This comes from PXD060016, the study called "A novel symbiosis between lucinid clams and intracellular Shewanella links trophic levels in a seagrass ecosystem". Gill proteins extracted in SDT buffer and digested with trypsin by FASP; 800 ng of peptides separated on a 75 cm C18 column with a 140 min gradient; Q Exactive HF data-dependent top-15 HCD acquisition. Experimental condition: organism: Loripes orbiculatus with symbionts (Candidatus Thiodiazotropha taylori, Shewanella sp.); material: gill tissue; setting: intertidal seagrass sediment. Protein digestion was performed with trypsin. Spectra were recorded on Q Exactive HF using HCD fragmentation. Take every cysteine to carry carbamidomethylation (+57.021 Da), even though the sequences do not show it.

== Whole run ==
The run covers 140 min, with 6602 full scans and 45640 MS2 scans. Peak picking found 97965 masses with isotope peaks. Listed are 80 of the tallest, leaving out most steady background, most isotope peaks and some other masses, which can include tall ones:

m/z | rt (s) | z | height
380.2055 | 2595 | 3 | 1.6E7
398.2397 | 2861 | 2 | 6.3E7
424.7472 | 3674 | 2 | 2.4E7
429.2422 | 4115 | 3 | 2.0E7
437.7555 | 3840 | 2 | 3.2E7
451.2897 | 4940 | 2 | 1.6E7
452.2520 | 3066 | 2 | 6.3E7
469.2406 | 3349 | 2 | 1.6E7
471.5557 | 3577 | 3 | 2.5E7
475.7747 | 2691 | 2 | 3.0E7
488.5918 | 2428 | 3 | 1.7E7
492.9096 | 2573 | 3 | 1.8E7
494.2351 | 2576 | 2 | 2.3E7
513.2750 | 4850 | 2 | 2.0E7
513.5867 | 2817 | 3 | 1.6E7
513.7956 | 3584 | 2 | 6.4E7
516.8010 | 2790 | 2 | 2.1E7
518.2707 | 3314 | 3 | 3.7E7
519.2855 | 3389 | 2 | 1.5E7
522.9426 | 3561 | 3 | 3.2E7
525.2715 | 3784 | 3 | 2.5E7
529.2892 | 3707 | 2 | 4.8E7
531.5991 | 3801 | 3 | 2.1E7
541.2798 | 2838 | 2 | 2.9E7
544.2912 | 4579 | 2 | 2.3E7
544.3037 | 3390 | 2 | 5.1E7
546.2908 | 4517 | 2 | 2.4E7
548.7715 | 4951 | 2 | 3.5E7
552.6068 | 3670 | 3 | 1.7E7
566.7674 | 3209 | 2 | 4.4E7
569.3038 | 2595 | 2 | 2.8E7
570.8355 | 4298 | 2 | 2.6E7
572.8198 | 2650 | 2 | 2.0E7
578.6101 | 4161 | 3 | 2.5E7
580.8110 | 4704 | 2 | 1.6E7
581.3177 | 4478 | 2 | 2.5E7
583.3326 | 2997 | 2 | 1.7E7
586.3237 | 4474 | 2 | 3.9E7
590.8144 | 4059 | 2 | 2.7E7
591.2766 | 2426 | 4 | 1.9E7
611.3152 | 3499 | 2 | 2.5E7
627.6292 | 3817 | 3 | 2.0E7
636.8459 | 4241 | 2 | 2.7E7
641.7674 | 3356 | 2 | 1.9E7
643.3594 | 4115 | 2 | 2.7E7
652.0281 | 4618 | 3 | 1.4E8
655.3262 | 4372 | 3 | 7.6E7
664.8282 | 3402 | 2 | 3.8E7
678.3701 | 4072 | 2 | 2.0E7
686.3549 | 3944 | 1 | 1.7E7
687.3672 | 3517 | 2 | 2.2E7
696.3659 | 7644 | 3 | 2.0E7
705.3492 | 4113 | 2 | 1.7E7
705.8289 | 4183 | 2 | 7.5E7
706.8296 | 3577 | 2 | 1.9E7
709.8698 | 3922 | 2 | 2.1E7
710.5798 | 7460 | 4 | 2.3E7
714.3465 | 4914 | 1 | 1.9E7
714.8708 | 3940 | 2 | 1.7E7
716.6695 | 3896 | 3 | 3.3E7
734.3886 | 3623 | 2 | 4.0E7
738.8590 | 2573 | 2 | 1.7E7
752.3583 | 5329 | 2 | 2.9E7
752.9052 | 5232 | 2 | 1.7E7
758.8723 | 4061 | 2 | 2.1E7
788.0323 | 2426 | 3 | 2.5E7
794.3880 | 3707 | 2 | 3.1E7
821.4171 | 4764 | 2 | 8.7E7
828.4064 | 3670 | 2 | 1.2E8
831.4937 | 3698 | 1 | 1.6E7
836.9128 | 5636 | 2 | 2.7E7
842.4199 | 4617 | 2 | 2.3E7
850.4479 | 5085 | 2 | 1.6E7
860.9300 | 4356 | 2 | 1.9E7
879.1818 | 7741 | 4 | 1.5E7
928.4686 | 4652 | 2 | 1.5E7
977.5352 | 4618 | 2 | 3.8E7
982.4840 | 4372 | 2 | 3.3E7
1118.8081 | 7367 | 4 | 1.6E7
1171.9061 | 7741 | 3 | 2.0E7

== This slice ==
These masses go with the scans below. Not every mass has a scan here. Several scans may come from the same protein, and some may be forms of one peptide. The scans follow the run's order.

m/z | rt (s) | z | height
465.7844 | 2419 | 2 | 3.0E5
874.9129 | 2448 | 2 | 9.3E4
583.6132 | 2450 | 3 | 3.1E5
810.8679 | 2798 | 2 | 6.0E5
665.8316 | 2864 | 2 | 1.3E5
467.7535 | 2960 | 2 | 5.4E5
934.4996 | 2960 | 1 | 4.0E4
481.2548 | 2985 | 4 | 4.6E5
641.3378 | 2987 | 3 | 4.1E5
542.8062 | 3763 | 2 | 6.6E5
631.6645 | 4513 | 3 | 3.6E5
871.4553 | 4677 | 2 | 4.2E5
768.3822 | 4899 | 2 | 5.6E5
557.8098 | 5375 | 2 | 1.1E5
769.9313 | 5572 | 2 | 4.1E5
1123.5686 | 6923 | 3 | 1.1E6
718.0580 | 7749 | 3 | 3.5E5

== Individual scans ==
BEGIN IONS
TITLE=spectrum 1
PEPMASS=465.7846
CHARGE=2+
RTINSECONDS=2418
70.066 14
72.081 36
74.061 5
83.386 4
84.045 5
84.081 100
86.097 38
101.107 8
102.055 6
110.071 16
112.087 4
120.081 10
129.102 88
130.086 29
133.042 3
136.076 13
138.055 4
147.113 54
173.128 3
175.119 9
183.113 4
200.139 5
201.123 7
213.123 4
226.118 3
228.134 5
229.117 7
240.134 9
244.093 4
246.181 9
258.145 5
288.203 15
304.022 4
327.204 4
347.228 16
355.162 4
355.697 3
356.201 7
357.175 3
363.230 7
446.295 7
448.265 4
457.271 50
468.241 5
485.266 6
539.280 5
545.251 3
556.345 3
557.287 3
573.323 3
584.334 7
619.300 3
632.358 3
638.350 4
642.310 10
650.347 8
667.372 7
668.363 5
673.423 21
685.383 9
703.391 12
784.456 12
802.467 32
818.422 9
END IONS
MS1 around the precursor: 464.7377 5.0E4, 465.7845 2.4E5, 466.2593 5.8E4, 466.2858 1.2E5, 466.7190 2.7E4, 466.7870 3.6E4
Assignment: KENLVTVK, probability 0.99
Fragment annotation:
- 72.081: imm(V)
- 74.061: imm(T)
- 84.045: imm(E-H2O)
- 84.081: imm(K-NH3)
- 86.097: imm(L/I)
- 101.107: a1
- 102.055: imm(E)
- 129.102: y1-H2O
- 130.086: y1-NH3
- 147.113: y1
- 173.128: int(VT-CO)
- 183.113: int(VT-H2O)
- 200.139: int(NL-CO)
- 201.123: int(VT)
- 228.134: int(NL)
- 240.134: b2-H2O
- 244.093: int(EN)
- 246.181: y2
- 258.145: b2
- 327.204: int(NLV)
- 347.228: y3
- 355.162: b3-NH3
- 357.175: int(ENL)
- 446.295: y4
- 457.271: p-NH3 2+
- 468.241: b4-NH3
- 485.266: b4
- 556.345: a5
- 584.334: b5
- 667.372: b6-H2O
- 668.363: b6-NH3
- 673.423: y6
- 685.383: b6
- 784.456: b7
- 802.467: y7

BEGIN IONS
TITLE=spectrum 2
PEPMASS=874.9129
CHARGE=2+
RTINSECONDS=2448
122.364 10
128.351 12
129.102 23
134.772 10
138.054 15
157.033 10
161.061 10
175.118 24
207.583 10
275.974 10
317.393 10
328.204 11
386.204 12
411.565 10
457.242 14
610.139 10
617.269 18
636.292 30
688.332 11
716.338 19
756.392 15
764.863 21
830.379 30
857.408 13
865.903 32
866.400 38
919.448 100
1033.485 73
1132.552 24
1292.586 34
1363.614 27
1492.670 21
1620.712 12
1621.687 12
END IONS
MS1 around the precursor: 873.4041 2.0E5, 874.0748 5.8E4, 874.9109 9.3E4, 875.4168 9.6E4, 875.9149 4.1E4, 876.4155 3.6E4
Assignment: KAGEACVNPSVSTASDR, probability 0.99
Fragment annotation:
- 175.118: y1
- 386.204: b4
- 457.242: b5
- 617.269: b6
- 636.292: y6
- 716.338: b7
- 830.379: b8
- 865.903: p-H2O 2+
- 866.400: p-NH3 2+
- 919.448: y9
- 1033.485: y10
- 1132.552: y11
- 1292.586: y12
- 1363.614: y13
- 1492.670: y14
- 1620.712: y16

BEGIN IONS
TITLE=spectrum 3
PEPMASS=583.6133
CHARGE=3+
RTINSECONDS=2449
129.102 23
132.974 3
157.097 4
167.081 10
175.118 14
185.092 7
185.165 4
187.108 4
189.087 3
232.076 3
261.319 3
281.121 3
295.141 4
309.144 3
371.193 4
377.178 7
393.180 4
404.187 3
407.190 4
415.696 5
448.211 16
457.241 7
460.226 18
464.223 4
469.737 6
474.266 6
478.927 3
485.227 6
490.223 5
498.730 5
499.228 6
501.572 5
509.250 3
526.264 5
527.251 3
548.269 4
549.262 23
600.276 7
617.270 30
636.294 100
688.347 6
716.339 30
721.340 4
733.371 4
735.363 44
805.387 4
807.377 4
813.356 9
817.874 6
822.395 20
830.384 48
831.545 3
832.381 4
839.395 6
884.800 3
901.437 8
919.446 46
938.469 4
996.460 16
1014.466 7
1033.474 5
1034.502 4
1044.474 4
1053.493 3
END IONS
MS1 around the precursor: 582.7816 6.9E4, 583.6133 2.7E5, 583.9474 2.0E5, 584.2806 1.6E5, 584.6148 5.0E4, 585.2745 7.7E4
The same neutral mass as scan 2, at another charge and at about the same time. Recurring here: scan 2's b5, b6, b7, b8, y1, y6 and y9.
Assignment: KAGEACVNPSVSTASDR, probability 0.99
Fragment annotation:
- 175.118: y1
- 185.092: b4-NH3 2+
- 187.108: int(SV)
- 189.087: int(ST)
- 232.076: int(AC)
- 371.193: int(PSVS)
- 377.178: y3
- 415.696: b8 2+
- 448.211: y4
- 457.241: b5
- 460.226: y9 2+
- 464.223: b9 2+
- 498.730: b10-H2O 2+
- 499.228: b10-NH3 2+
- 548.269: b11-H2O 2+
- 549.262: y5
- 617.270: b6
- 636.294: y6
- 688.347: a7
- 716.339: b7
- 721.340: b15-H2O 2+
- 735.363: y7
- 813.356: b8-NH3
- 822.395: y8
- 830.384: b8
- 901.437: y9-H2O
- 919.446: y9
- 996.460: b10-H2O
- 1014.466: b10

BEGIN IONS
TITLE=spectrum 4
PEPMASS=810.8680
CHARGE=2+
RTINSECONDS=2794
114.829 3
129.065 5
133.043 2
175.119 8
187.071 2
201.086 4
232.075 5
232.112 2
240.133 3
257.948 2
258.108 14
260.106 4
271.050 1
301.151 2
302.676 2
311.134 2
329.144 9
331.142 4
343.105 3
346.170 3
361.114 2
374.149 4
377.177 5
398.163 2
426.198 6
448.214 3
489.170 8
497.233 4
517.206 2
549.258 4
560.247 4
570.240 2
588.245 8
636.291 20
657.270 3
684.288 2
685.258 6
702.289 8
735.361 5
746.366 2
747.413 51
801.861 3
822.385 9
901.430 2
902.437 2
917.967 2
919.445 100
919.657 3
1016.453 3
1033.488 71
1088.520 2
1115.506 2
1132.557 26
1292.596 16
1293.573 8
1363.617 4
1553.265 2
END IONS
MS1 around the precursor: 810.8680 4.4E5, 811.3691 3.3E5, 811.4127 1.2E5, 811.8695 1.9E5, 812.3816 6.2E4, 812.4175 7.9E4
Compared with scan 2, the neutral mass is about 128.09 Da lighter. Shared peaks include scan 2's y1, y6, y9, y10, y11, y12 and y13. Moved by the same mass: that scan's b4 to 258.108 (b3 here), b5 to 329.144 (b4 here), b6 to 489.170 (b5 here), b7 to 588.245 (b6 here), b8 to 702.289 (b7 here).
Assignment: AGEACVNPSVSTASDR, probability 0.99
Fragment annotation:
- 129.065: b2
- 133.043: imm(C(cam))
- 175.119: y1
- 187.071: int(GE)
- 201.086: int(EA)
- 232.075: int(AC)
- 232.112: int(CV-CO)
- 258.108: b3
- 260.106: int(CV)
- 301.151: a4
- 311.134: b4-H2O
- 329.144: b4
- 331.142: int(ACV)
- 343.105: int(EAC-H2O)
- 361.114: int(EAC)
- 374.149: int(CVN)
- 377.177: y3
- 448.214: y4
- 489.170: b5
- 549.258: y5
- 560.247: a6
- 588.245: b6
- 636.291: y6
- 685.258: b7-NH3
- 702.289: b7
- 735.361: y7
- 801.861: p-H2O 2+
- 822.385: y8
- 901.430: y9-H2O
- 919.445: y9
- 1016.453: y10-NH3
- 1033.488: y10
- 1132.557: y11
- 1292.596: y12
- 1363.617: y13

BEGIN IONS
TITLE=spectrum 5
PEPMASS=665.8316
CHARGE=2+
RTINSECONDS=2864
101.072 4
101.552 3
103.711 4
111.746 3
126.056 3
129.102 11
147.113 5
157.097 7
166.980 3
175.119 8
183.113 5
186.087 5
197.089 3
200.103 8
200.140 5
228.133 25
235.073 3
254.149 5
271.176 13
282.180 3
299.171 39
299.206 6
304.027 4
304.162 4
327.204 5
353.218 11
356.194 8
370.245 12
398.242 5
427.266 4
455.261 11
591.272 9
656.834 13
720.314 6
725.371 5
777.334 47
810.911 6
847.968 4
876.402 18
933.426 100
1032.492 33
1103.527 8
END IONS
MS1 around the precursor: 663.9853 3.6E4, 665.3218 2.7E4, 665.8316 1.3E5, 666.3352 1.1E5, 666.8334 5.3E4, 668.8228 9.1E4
Assignment: VGAAVGVGEGTEER, probability 0.99
Fragment annotation:
- 129.102: a2
- 157.097: b2
- 175.119: y1
- 200.103: int(GAA)
- 200.140: a3
- 228.133: b3
- 271.176: a4
- 299.171: b4
- 304.162: y2
- 327.204: int(AVGV)
- 370.245: a5
- 398.242: b5
- 427.266: a6
- 455.261: b6
- 591.272: y5
- 656.834: p-H2O 2+
- 720.314: y6
- 777.334: y7
- 876.402: y8
- 933.426: y9
- 1032.492: y10
- 1103.527: y11

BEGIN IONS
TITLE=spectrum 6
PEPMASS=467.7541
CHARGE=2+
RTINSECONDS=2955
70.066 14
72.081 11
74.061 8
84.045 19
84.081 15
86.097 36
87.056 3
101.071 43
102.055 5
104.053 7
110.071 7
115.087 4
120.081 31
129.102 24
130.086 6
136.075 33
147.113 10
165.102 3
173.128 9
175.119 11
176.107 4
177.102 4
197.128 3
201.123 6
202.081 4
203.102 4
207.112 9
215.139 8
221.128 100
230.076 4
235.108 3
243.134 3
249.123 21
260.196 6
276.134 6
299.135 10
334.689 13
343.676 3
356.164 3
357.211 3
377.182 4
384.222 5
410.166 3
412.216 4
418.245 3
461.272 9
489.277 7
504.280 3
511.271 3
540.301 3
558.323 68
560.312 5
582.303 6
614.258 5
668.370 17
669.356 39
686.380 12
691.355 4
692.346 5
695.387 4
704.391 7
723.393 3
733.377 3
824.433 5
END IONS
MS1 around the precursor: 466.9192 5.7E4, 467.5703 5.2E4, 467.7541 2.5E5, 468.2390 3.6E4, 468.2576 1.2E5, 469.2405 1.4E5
Assignment: TFQPSNLK, probability 0.95
Fragment annotation:
- 70.066: imm(P)
- 74.061: a1
- 84.045: imm(Q-NH3)
- 84.081: imm(K-NH3)
- 86.097: imm(L/I)
- 87.056: imm(N)
- 101.071: imm(Q)
- 120.081: imm(F)
- 129.102: y1-H2O
- 130.086: y1-NH3
- 147.113: y1
- 202.081: int(SN)
- 221.128: a2
- 249.123: b2
- 260.196: y2
- 276.134: int(FQ)
- 299.135: int(PSN)
- 334.689: y6-H2O 2+
- 357.211: y3-NH3
- 377.182: b3
- 412.216: int(PSNL)
- 461.272: y4
- 558.323: y5
- 668.370: y6-H2O
- 669.356: y6-NH3
- 686.380: y6

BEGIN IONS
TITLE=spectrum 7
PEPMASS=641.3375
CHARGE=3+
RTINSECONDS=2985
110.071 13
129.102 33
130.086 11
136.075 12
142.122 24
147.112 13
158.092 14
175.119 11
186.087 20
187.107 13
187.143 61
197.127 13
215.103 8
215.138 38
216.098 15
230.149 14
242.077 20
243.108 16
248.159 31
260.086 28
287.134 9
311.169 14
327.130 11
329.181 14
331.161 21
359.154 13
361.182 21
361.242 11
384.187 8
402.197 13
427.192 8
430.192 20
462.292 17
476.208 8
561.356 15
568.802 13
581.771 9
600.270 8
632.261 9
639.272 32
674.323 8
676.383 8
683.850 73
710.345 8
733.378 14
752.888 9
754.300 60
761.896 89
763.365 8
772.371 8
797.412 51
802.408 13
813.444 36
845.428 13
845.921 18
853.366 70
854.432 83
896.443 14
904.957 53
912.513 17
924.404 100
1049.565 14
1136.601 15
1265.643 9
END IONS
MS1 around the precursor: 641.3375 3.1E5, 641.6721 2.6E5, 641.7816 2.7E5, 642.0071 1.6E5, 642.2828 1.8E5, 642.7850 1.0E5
Assignment: ITNAGVTESHVHDVTITK, probability 0.99
Fragment annotation:
- 110.071: imm(H)
- 129.102: y1-H2O
- 130.086: y1-NH3
- 147.112: y1
- 158.092: int(NA-CO)
- 186.087: int(NA)
- 187.107: int(DV-CO)
- 187.143: a2
- 197.127: b2-H2O
- 215.103: int(DV)
- 215.138: b2
- 216.098: int(TN)
- 230.149: y2-H2O
- 243.108: int(NAG)
- 248.159: y2
- 287.134: int(TNA)
- 311.169: b3-H2O
- 329.181: b3
- 361.242: y3
- 462.292: y4
- 561.356: y5
- 568.802: y10 2+
- 676.383: y6
- 683.850: y12 2+
- 733.378: y13 2+
- 752.888: y14-H2O 2+
- 761.896: y14 2+
- 772.371: b15-H2O 2+
- 797.412: y15 2+
- 813.444: y7
- 845.428: y16-H2O 2+
- 845.921: y16-NH3 2+
- 854.432: y16 2+
- 896.443: y17-NH3 2+
- 904.957: y17 2+
- 912.513: y8
- 1049.565: y9
- 1136.601: y10
- 1265.643: y11

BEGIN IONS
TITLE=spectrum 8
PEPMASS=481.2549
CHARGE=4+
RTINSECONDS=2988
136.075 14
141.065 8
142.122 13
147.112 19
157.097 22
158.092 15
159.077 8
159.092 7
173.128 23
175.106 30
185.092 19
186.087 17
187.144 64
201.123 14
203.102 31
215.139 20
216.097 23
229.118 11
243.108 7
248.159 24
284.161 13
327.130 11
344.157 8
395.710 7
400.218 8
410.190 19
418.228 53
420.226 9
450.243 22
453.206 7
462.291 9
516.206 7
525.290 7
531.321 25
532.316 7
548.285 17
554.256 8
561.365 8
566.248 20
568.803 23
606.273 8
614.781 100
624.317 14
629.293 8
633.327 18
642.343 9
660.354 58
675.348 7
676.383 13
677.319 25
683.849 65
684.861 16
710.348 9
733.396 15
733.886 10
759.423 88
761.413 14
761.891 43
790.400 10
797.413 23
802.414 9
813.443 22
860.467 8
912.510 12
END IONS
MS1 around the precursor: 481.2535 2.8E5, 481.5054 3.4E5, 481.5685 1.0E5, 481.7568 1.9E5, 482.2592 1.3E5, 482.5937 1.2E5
The same neutral mass as scan 7, at another charge and at about the same time. Recurring here: scan 7's y5, y6, y7, y8, y10 2+, y12 2+, y14 2+ and y15 2+.
Assignment: ITNAGVTESHVHDVTITK, probability 0.99
Fragment annotation:
- 147.112: y1
- 187.144: a2
- 215.139: b2
- 243.108: int(NAG)
- 248.159: y2
- 344.157: int(TNAG)
- 400.218: b4
- 453.206: int(ESHV)
- 462.291: y4
- 525.290: y9 2+
- 561.365: y5
- 568.803: y10 2+
- 624.317: y11-H2O 2+
- 633.327: y11 2+
- 676.383: y6
- 683.849: y12 2+
- 761.891: y14 2+
- 797.413: y15 2+
- 813.443: y7
- 912.510: y8

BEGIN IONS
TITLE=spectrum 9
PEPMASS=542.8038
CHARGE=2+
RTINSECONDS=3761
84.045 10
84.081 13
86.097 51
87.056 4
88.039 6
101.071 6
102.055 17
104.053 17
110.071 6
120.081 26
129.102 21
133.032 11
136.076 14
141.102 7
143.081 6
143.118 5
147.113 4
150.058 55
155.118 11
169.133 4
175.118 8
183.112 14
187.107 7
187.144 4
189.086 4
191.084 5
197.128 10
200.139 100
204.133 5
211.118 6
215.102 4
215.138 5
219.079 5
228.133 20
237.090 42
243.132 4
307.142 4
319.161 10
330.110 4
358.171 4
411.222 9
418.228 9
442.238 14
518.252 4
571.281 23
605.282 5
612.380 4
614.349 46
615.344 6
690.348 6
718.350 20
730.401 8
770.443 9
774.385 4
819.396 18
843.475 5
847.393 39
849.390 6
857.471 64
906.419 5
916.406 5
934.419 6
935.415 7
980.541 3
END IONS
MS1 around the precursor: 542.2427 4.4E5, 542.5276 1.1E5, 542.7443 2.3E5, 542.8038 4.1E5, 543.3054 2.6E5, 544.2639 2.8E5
Assignment: NISGVPVVDGK, probability 0.95
Fragment annotation:
- 84.081: imm(K-NH3)
- 86.097: imm(L/I)
- 87.056: a1
- 88.039: imm(D)
- 129.102: y1-H2O
- 147.113: y1
- 187.107: y2-NH3
- 200.139: a2
- 204.133: y2
- 228.133: b2
- 319.161: y3
- 411.222: int(PVVD)
- 418.228: y4
- 614.349: y6
- 770.443: y8
- 857.471: y9

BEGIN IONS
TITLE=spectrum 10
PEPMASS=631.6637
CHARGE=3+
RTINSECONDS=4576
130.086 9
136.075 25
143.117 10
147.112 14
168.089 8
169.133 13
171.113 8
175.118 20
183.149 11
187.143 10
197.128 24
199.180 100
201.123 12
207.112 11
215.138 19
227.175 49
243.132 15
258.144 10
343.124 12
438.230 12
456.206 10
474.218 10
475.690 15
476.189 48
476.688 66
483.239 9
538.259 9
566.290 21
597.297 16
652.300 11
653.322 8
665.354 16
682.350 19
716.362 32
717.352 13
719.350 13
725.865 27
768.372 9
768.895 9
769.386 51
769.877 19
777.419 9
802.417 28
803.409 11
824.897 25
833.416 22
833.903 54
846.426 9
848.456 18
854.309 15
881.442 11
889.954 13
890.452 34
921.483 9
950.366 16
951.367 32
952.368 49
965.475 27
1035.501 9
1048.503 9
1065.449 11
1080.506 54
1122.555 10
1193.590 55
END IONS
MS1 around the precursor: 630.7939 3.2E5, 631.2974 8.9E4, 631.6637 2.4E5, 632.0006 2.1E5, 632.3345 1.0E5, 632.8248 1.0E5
Assignment: no confident match

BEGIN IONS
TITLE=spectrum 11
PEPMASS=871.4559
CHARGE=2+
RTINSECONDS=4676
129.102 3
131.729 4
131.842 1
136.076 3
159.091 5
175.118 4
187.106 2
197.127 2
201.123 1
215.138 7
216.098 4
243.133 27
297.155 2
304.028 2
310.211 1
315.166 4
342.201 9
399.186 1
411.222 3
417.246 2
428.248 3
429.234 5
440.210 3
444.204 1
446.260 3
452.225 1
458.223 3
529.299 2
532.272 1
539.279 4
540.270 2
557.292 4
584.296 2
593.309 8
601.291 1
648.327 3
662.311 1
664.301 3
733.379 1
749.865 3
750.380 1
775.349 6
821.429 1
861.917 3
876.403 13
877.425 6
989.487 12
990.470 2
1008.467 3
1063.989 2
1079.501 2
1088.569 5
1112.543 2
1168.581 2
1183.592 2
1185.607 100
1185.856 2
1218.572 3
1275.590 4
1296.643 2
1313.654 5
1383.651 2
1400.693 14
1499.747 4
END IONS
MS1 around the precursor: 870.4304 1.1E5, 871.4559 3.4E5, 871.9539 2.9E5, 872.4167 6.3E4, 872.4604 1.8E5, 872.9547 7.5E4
Assignment: LEVSQPVLTNEDLER, probability 0.99
Fragment annotation:
- 175.118: y1
- 187.106: int(VS)
- 197.127: int(PV)
- 215.138: a2
- 216.098: int(SQ)
- 243.133: b2
- 297.155: int(VSQ-H2O)
- 310.211: int(PVL)
- 315.166: int(VSQ)
- 342.201: b3
- 411.222: b4-H2O
- 417.246: y3
- 428.248: int(VLTN)
- 429.234: b4
- 458.223: int(LTNE)
- 529.299: a5
- 532.272: y4
- 539.279: b5-H2O
- 540.270: b5-NH3
- 557.292: b5
- 584.296: y10-H2O 2+
- 593.309: y10 2+
- 648.327: y11-H2O 2+
- 750.380: y13 2+
- 775.349: y6
- 876.403: y7
- 989.487: y8
- 1088.569: y9
- 1168.581: y10-NH3
- 1185.607: y10
- 1296.643: y11-NH3
- 1313.654: y11
- 1383.651: y12-NH3
- 1400.693: y12
- 1499.747: y13

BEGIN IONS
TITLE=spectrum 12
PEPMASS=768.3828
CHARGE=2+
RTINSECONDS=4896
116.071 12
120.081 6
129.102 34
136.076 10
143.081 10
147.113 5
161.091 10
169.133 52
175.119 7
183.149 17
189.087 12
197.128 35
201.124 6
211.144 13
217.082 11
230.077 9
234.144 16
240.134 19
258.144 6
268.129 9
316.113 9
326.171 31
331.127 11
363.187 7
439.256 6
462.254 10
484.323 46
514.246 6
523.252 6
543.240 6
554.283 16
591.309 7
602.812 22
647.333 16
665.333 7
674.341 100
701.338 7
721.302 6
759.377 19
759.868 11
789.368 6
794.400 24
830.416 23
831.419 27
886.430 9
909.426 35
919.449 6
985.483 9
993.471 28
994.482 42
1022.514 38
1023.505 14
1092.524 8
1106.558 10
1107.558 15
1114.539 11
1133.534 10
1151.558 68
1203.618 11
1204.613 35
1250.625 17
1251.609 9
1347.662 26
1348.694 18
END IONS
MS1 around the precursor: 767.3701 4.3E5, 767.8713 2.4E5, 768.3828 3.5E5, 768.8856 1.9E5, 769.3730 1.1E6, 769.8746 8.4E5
Assignment: STPVELDFGQVEKS, probability 0.99
Fragment annotation:
- 120.081: imm(F)
- 161.091: a2
- 189.087: b2
- 234.144: y2
- 258.144: a3
- 268.129: b3-H2O
- 326.171: int(PVE)
- 363.187: y3
- 439.256: int(PVEL)
- 462.254: y4
- 514.246: b5
- 554.283: int(PVELD)
- 647.333: y6
- 665.333: y12-H2O 2+
- 674.341: y12 2+
- 759.377: p-H2O 2+
- 759.868: p-NH3 2+
- 794.400: y7
- 909.426: y8
- 1022.514: y9
- 1133.534: y10-H2O
- 1151.558: y10
- 1250.625: y11
- 1347.662: y12

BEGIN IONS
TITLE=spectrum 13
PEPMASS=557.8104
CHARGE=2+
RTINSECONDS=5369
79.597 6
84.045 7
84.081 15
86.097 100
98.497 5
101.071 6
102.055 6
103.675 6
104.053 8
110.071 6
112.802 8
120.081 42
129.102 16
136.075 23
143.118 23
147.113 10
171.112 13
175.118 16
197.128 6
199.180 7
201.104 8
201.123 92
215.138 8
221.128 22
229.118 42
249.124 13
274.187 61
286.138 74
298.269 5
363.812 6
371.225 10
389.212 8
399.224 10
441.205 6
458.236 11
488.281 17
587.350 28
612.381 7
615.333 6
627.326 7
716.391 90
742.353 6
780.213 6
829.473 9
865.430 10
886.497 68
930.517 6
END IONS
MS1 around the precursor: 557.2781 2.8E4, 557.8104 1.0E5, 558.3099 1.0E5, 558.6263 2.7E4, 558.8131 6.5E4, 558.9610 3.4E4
Assignment: DLGIEVVDVR, probability 0.99
Fragment annotation:
- 84.045: imm(E-H2O)
- 86.097: imm(L/I)
- 102.055: imm(E)
- 143.118: int(LG-CO)
- 171.112: int(LG)
- 175.118: y1
- 201.123: a2
- 229.118: b2
- 274.187: y2
- 286.138: b3
- 371.225: a4
- 389.212: y3
- 399.224: b4
- 488.281: y4
- 587.350: y5
- 627.326: b6
- 716.391: y6
- 829.473: y7
- 886.497: y8

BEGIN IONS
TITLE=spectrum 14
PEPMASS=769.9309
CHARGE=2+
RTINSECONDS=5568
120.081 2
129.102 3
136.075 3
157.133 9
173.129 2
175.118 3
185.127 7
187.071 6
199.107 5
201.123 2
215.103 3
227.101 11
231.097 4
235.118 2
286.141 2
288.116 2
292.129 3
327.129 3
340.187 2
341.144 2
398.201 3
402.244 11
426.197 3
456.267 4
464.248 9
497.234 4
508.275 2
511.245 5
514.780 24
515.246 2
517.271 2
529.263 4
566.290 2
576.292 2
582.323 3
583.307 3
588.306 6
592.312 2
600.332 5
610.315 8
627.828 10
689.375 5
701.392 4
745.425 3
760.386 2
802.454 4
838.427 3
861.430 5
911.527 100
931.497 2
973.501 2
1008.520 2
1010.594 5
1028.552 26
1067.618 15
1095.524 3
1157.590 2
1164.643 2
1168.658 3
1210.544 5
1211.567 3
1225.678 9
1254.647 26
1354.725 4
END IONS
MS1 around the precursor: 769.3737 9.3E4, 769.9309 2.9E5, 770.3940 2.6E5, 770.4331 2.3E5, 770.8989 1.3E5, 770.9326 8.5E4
Assignment: ALEGTGVPLIADGGLR, probability 0.99
Fragment annotation:
- 157.133: a2
- 175.118: y1
- 185.127: b2
- 187.071: int(EG)
- 288.116: int(EGT)
- 402.244: y4
- 456.267: y9 2+
- 511.245: b6-H2O
- 517.271: y5
- 529.263: b6
- 588.306: y6
- 610.315: b7-H2O
- 701.392: y7
- 911.527: y9
- 1010.594: y10
- 1067.618: y11
- 1168.658: y12
- 1225.678: y13
- 1354.725: y14

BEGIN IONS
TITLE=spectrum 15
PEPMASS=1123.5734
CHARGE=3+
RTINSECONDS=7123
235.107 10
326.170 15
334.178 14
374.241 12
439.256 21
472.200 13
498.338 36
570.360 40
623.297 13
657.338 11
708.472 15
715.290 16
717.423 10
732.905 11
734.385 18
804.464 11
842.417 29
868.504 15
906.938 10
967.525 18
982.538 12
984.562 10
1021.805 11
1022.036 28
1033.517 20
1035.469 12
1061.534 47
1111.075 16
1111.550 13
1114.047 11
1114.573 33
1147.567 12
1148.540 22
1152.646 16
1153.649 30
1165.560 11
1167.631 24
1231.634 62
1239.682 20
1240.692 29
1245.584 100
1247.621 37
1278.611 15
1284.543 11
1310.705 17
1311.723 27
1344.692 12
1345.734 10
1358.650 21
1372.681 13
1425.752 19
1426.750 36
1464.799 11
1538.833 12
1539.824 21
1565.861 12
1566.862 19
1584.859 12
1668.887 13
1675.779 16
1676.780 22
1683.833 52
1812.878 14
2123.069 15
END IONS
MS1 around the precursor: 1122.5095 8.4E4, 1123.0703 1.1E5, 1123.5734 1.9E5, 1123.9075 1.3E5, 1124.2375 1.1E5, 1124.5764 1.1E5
Assignment: unassigned

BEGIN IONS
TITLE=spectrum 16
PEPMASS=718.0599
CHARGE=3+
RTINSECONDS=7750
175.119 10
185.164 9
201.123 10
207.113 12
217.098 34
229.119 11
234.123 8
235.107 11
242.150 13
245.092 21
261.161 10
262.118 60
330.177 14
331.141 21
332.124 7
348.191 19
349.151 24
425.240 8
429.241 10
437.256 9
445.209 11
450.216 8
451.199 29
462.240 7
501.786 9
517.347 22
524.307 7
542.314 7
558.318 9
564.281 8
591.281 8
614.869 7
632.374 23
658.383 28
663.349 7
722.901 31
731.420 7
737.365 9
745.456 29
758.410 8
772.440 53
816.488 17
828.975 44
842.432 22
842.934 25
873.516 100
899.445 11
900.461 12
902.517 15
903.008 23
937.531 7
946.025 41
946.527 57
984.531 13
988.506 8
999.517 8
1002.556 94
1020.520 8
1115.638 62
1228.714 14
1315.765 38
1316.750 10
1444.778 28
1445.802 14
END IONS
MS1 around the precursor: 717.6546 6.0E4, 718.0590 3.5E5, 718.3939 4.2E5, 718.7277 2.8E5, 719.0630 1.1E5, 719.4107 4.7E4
Assignment: FNSFLVESLLEGAIDTLKR, probability 0.98
Fragment annotation:
- 175.119: y1
- 201.123: int(SL)
- 207.113: int(SF-CO)
- 217.098: int(SF-H2O)
- 229.119: int(VE)
- 234.123: a2
- 235.107: int(SF)
- 242.150: int(GAI)
- 245.092: b2-NH3
- 261.161: int(FL)
- 262.118: b2
- 331.141: b3-H2O
- 332.124: b3-NH3
- 348.191: int(SFL)
- 349.151: b3
- 437.256: y8 2+
- 501.786: y9 2+
- 517.347: y4
- 558.318: y10 2+
- 591.281: b5-H2O
- 614.869: y11 2+
- 632.374: y5
- 658.383: y12 2+
- 722.901: y13 2+
- 745.456: y6
- 772.440: y14 2+
- 816.488: y7
- 828.975: y15 2+
- 873.516: y8
- 902.517: y16 2+
- 937.531: y17-NH3 2+
- 946.025: y17 2+
- 946.527: y17 2+ iso1
- 984.531: y9-H2O
- 1002.556: y9
- 1020.520: b9-NH3
- 1115.638: y10
- 1228.714: y11
- 1315.765: y12
- 1444.778: y13

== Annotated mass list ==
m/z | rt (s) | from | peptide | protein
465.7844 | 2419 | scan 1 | KENLVTVK | guaB
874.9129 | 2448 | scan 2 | KAGEACVNPSVSTASDR | Phosphate-binding protein (A0A9E4P1Q1)
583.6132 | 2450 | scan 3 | KAGEACVNPSVSTASDR | Phosphate-binding protein (A0A9E4P1Q1)
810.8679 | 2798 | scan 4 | AGEACVNPSVSTASDR | Phosphate-binding protein (A0A9E4P1Q1)
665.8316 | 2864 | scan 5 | VGAAVGVGEGTEER | guaB
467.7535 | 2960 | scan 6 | TFQPSNLK | rpmH
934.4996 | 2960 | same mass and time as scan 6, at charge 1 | TFQPSNLK | rpmH
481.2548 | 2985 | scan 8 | ITNAGVTESHVHDVTITK | guaB
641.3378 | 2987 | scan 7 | ITNAGVTESHVHDVTITK | guaB
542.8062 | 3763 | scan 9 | NISGVPVVDGK | guaB
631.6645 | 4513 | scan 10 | unknown | -
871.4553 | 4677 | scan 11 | LEVSQPVLTNEDLER | gltB
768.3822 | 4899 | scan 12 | STPVELDFGQVEKS | -
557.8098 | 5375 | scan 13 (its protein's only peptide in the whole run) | DLGIEVVDVR | hflC (rests on one peptide)
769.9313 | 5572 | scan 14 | ALEGTGVPLIADGGLR | guaB
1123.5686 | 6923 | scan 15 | unknown | -
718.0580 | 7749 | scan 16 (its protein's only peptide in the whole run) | FNSFLVESLLEGAIDTLKR | ribE (rests on one peptide)

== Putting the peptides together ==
- Scans 1, 5, 7, 8, 9 and 14: 5 peptides of Inosine-5'-monophosphate dehydrogenase (guaB, A0A9E4N3U7, Candidatus Thiodiazotropha). These scans cover residues 116-126, 154-161, 218-231, 325-340 and 462-479 of its 487 residues.
- Scans 2, 3 and 4: 2 peptides of Phosphate-binding protein (JAZ07_09925, A0A9E4P1Q1, Candidatus Thiodiazotropha). These scans cover residues 228-244 of its 294 residues.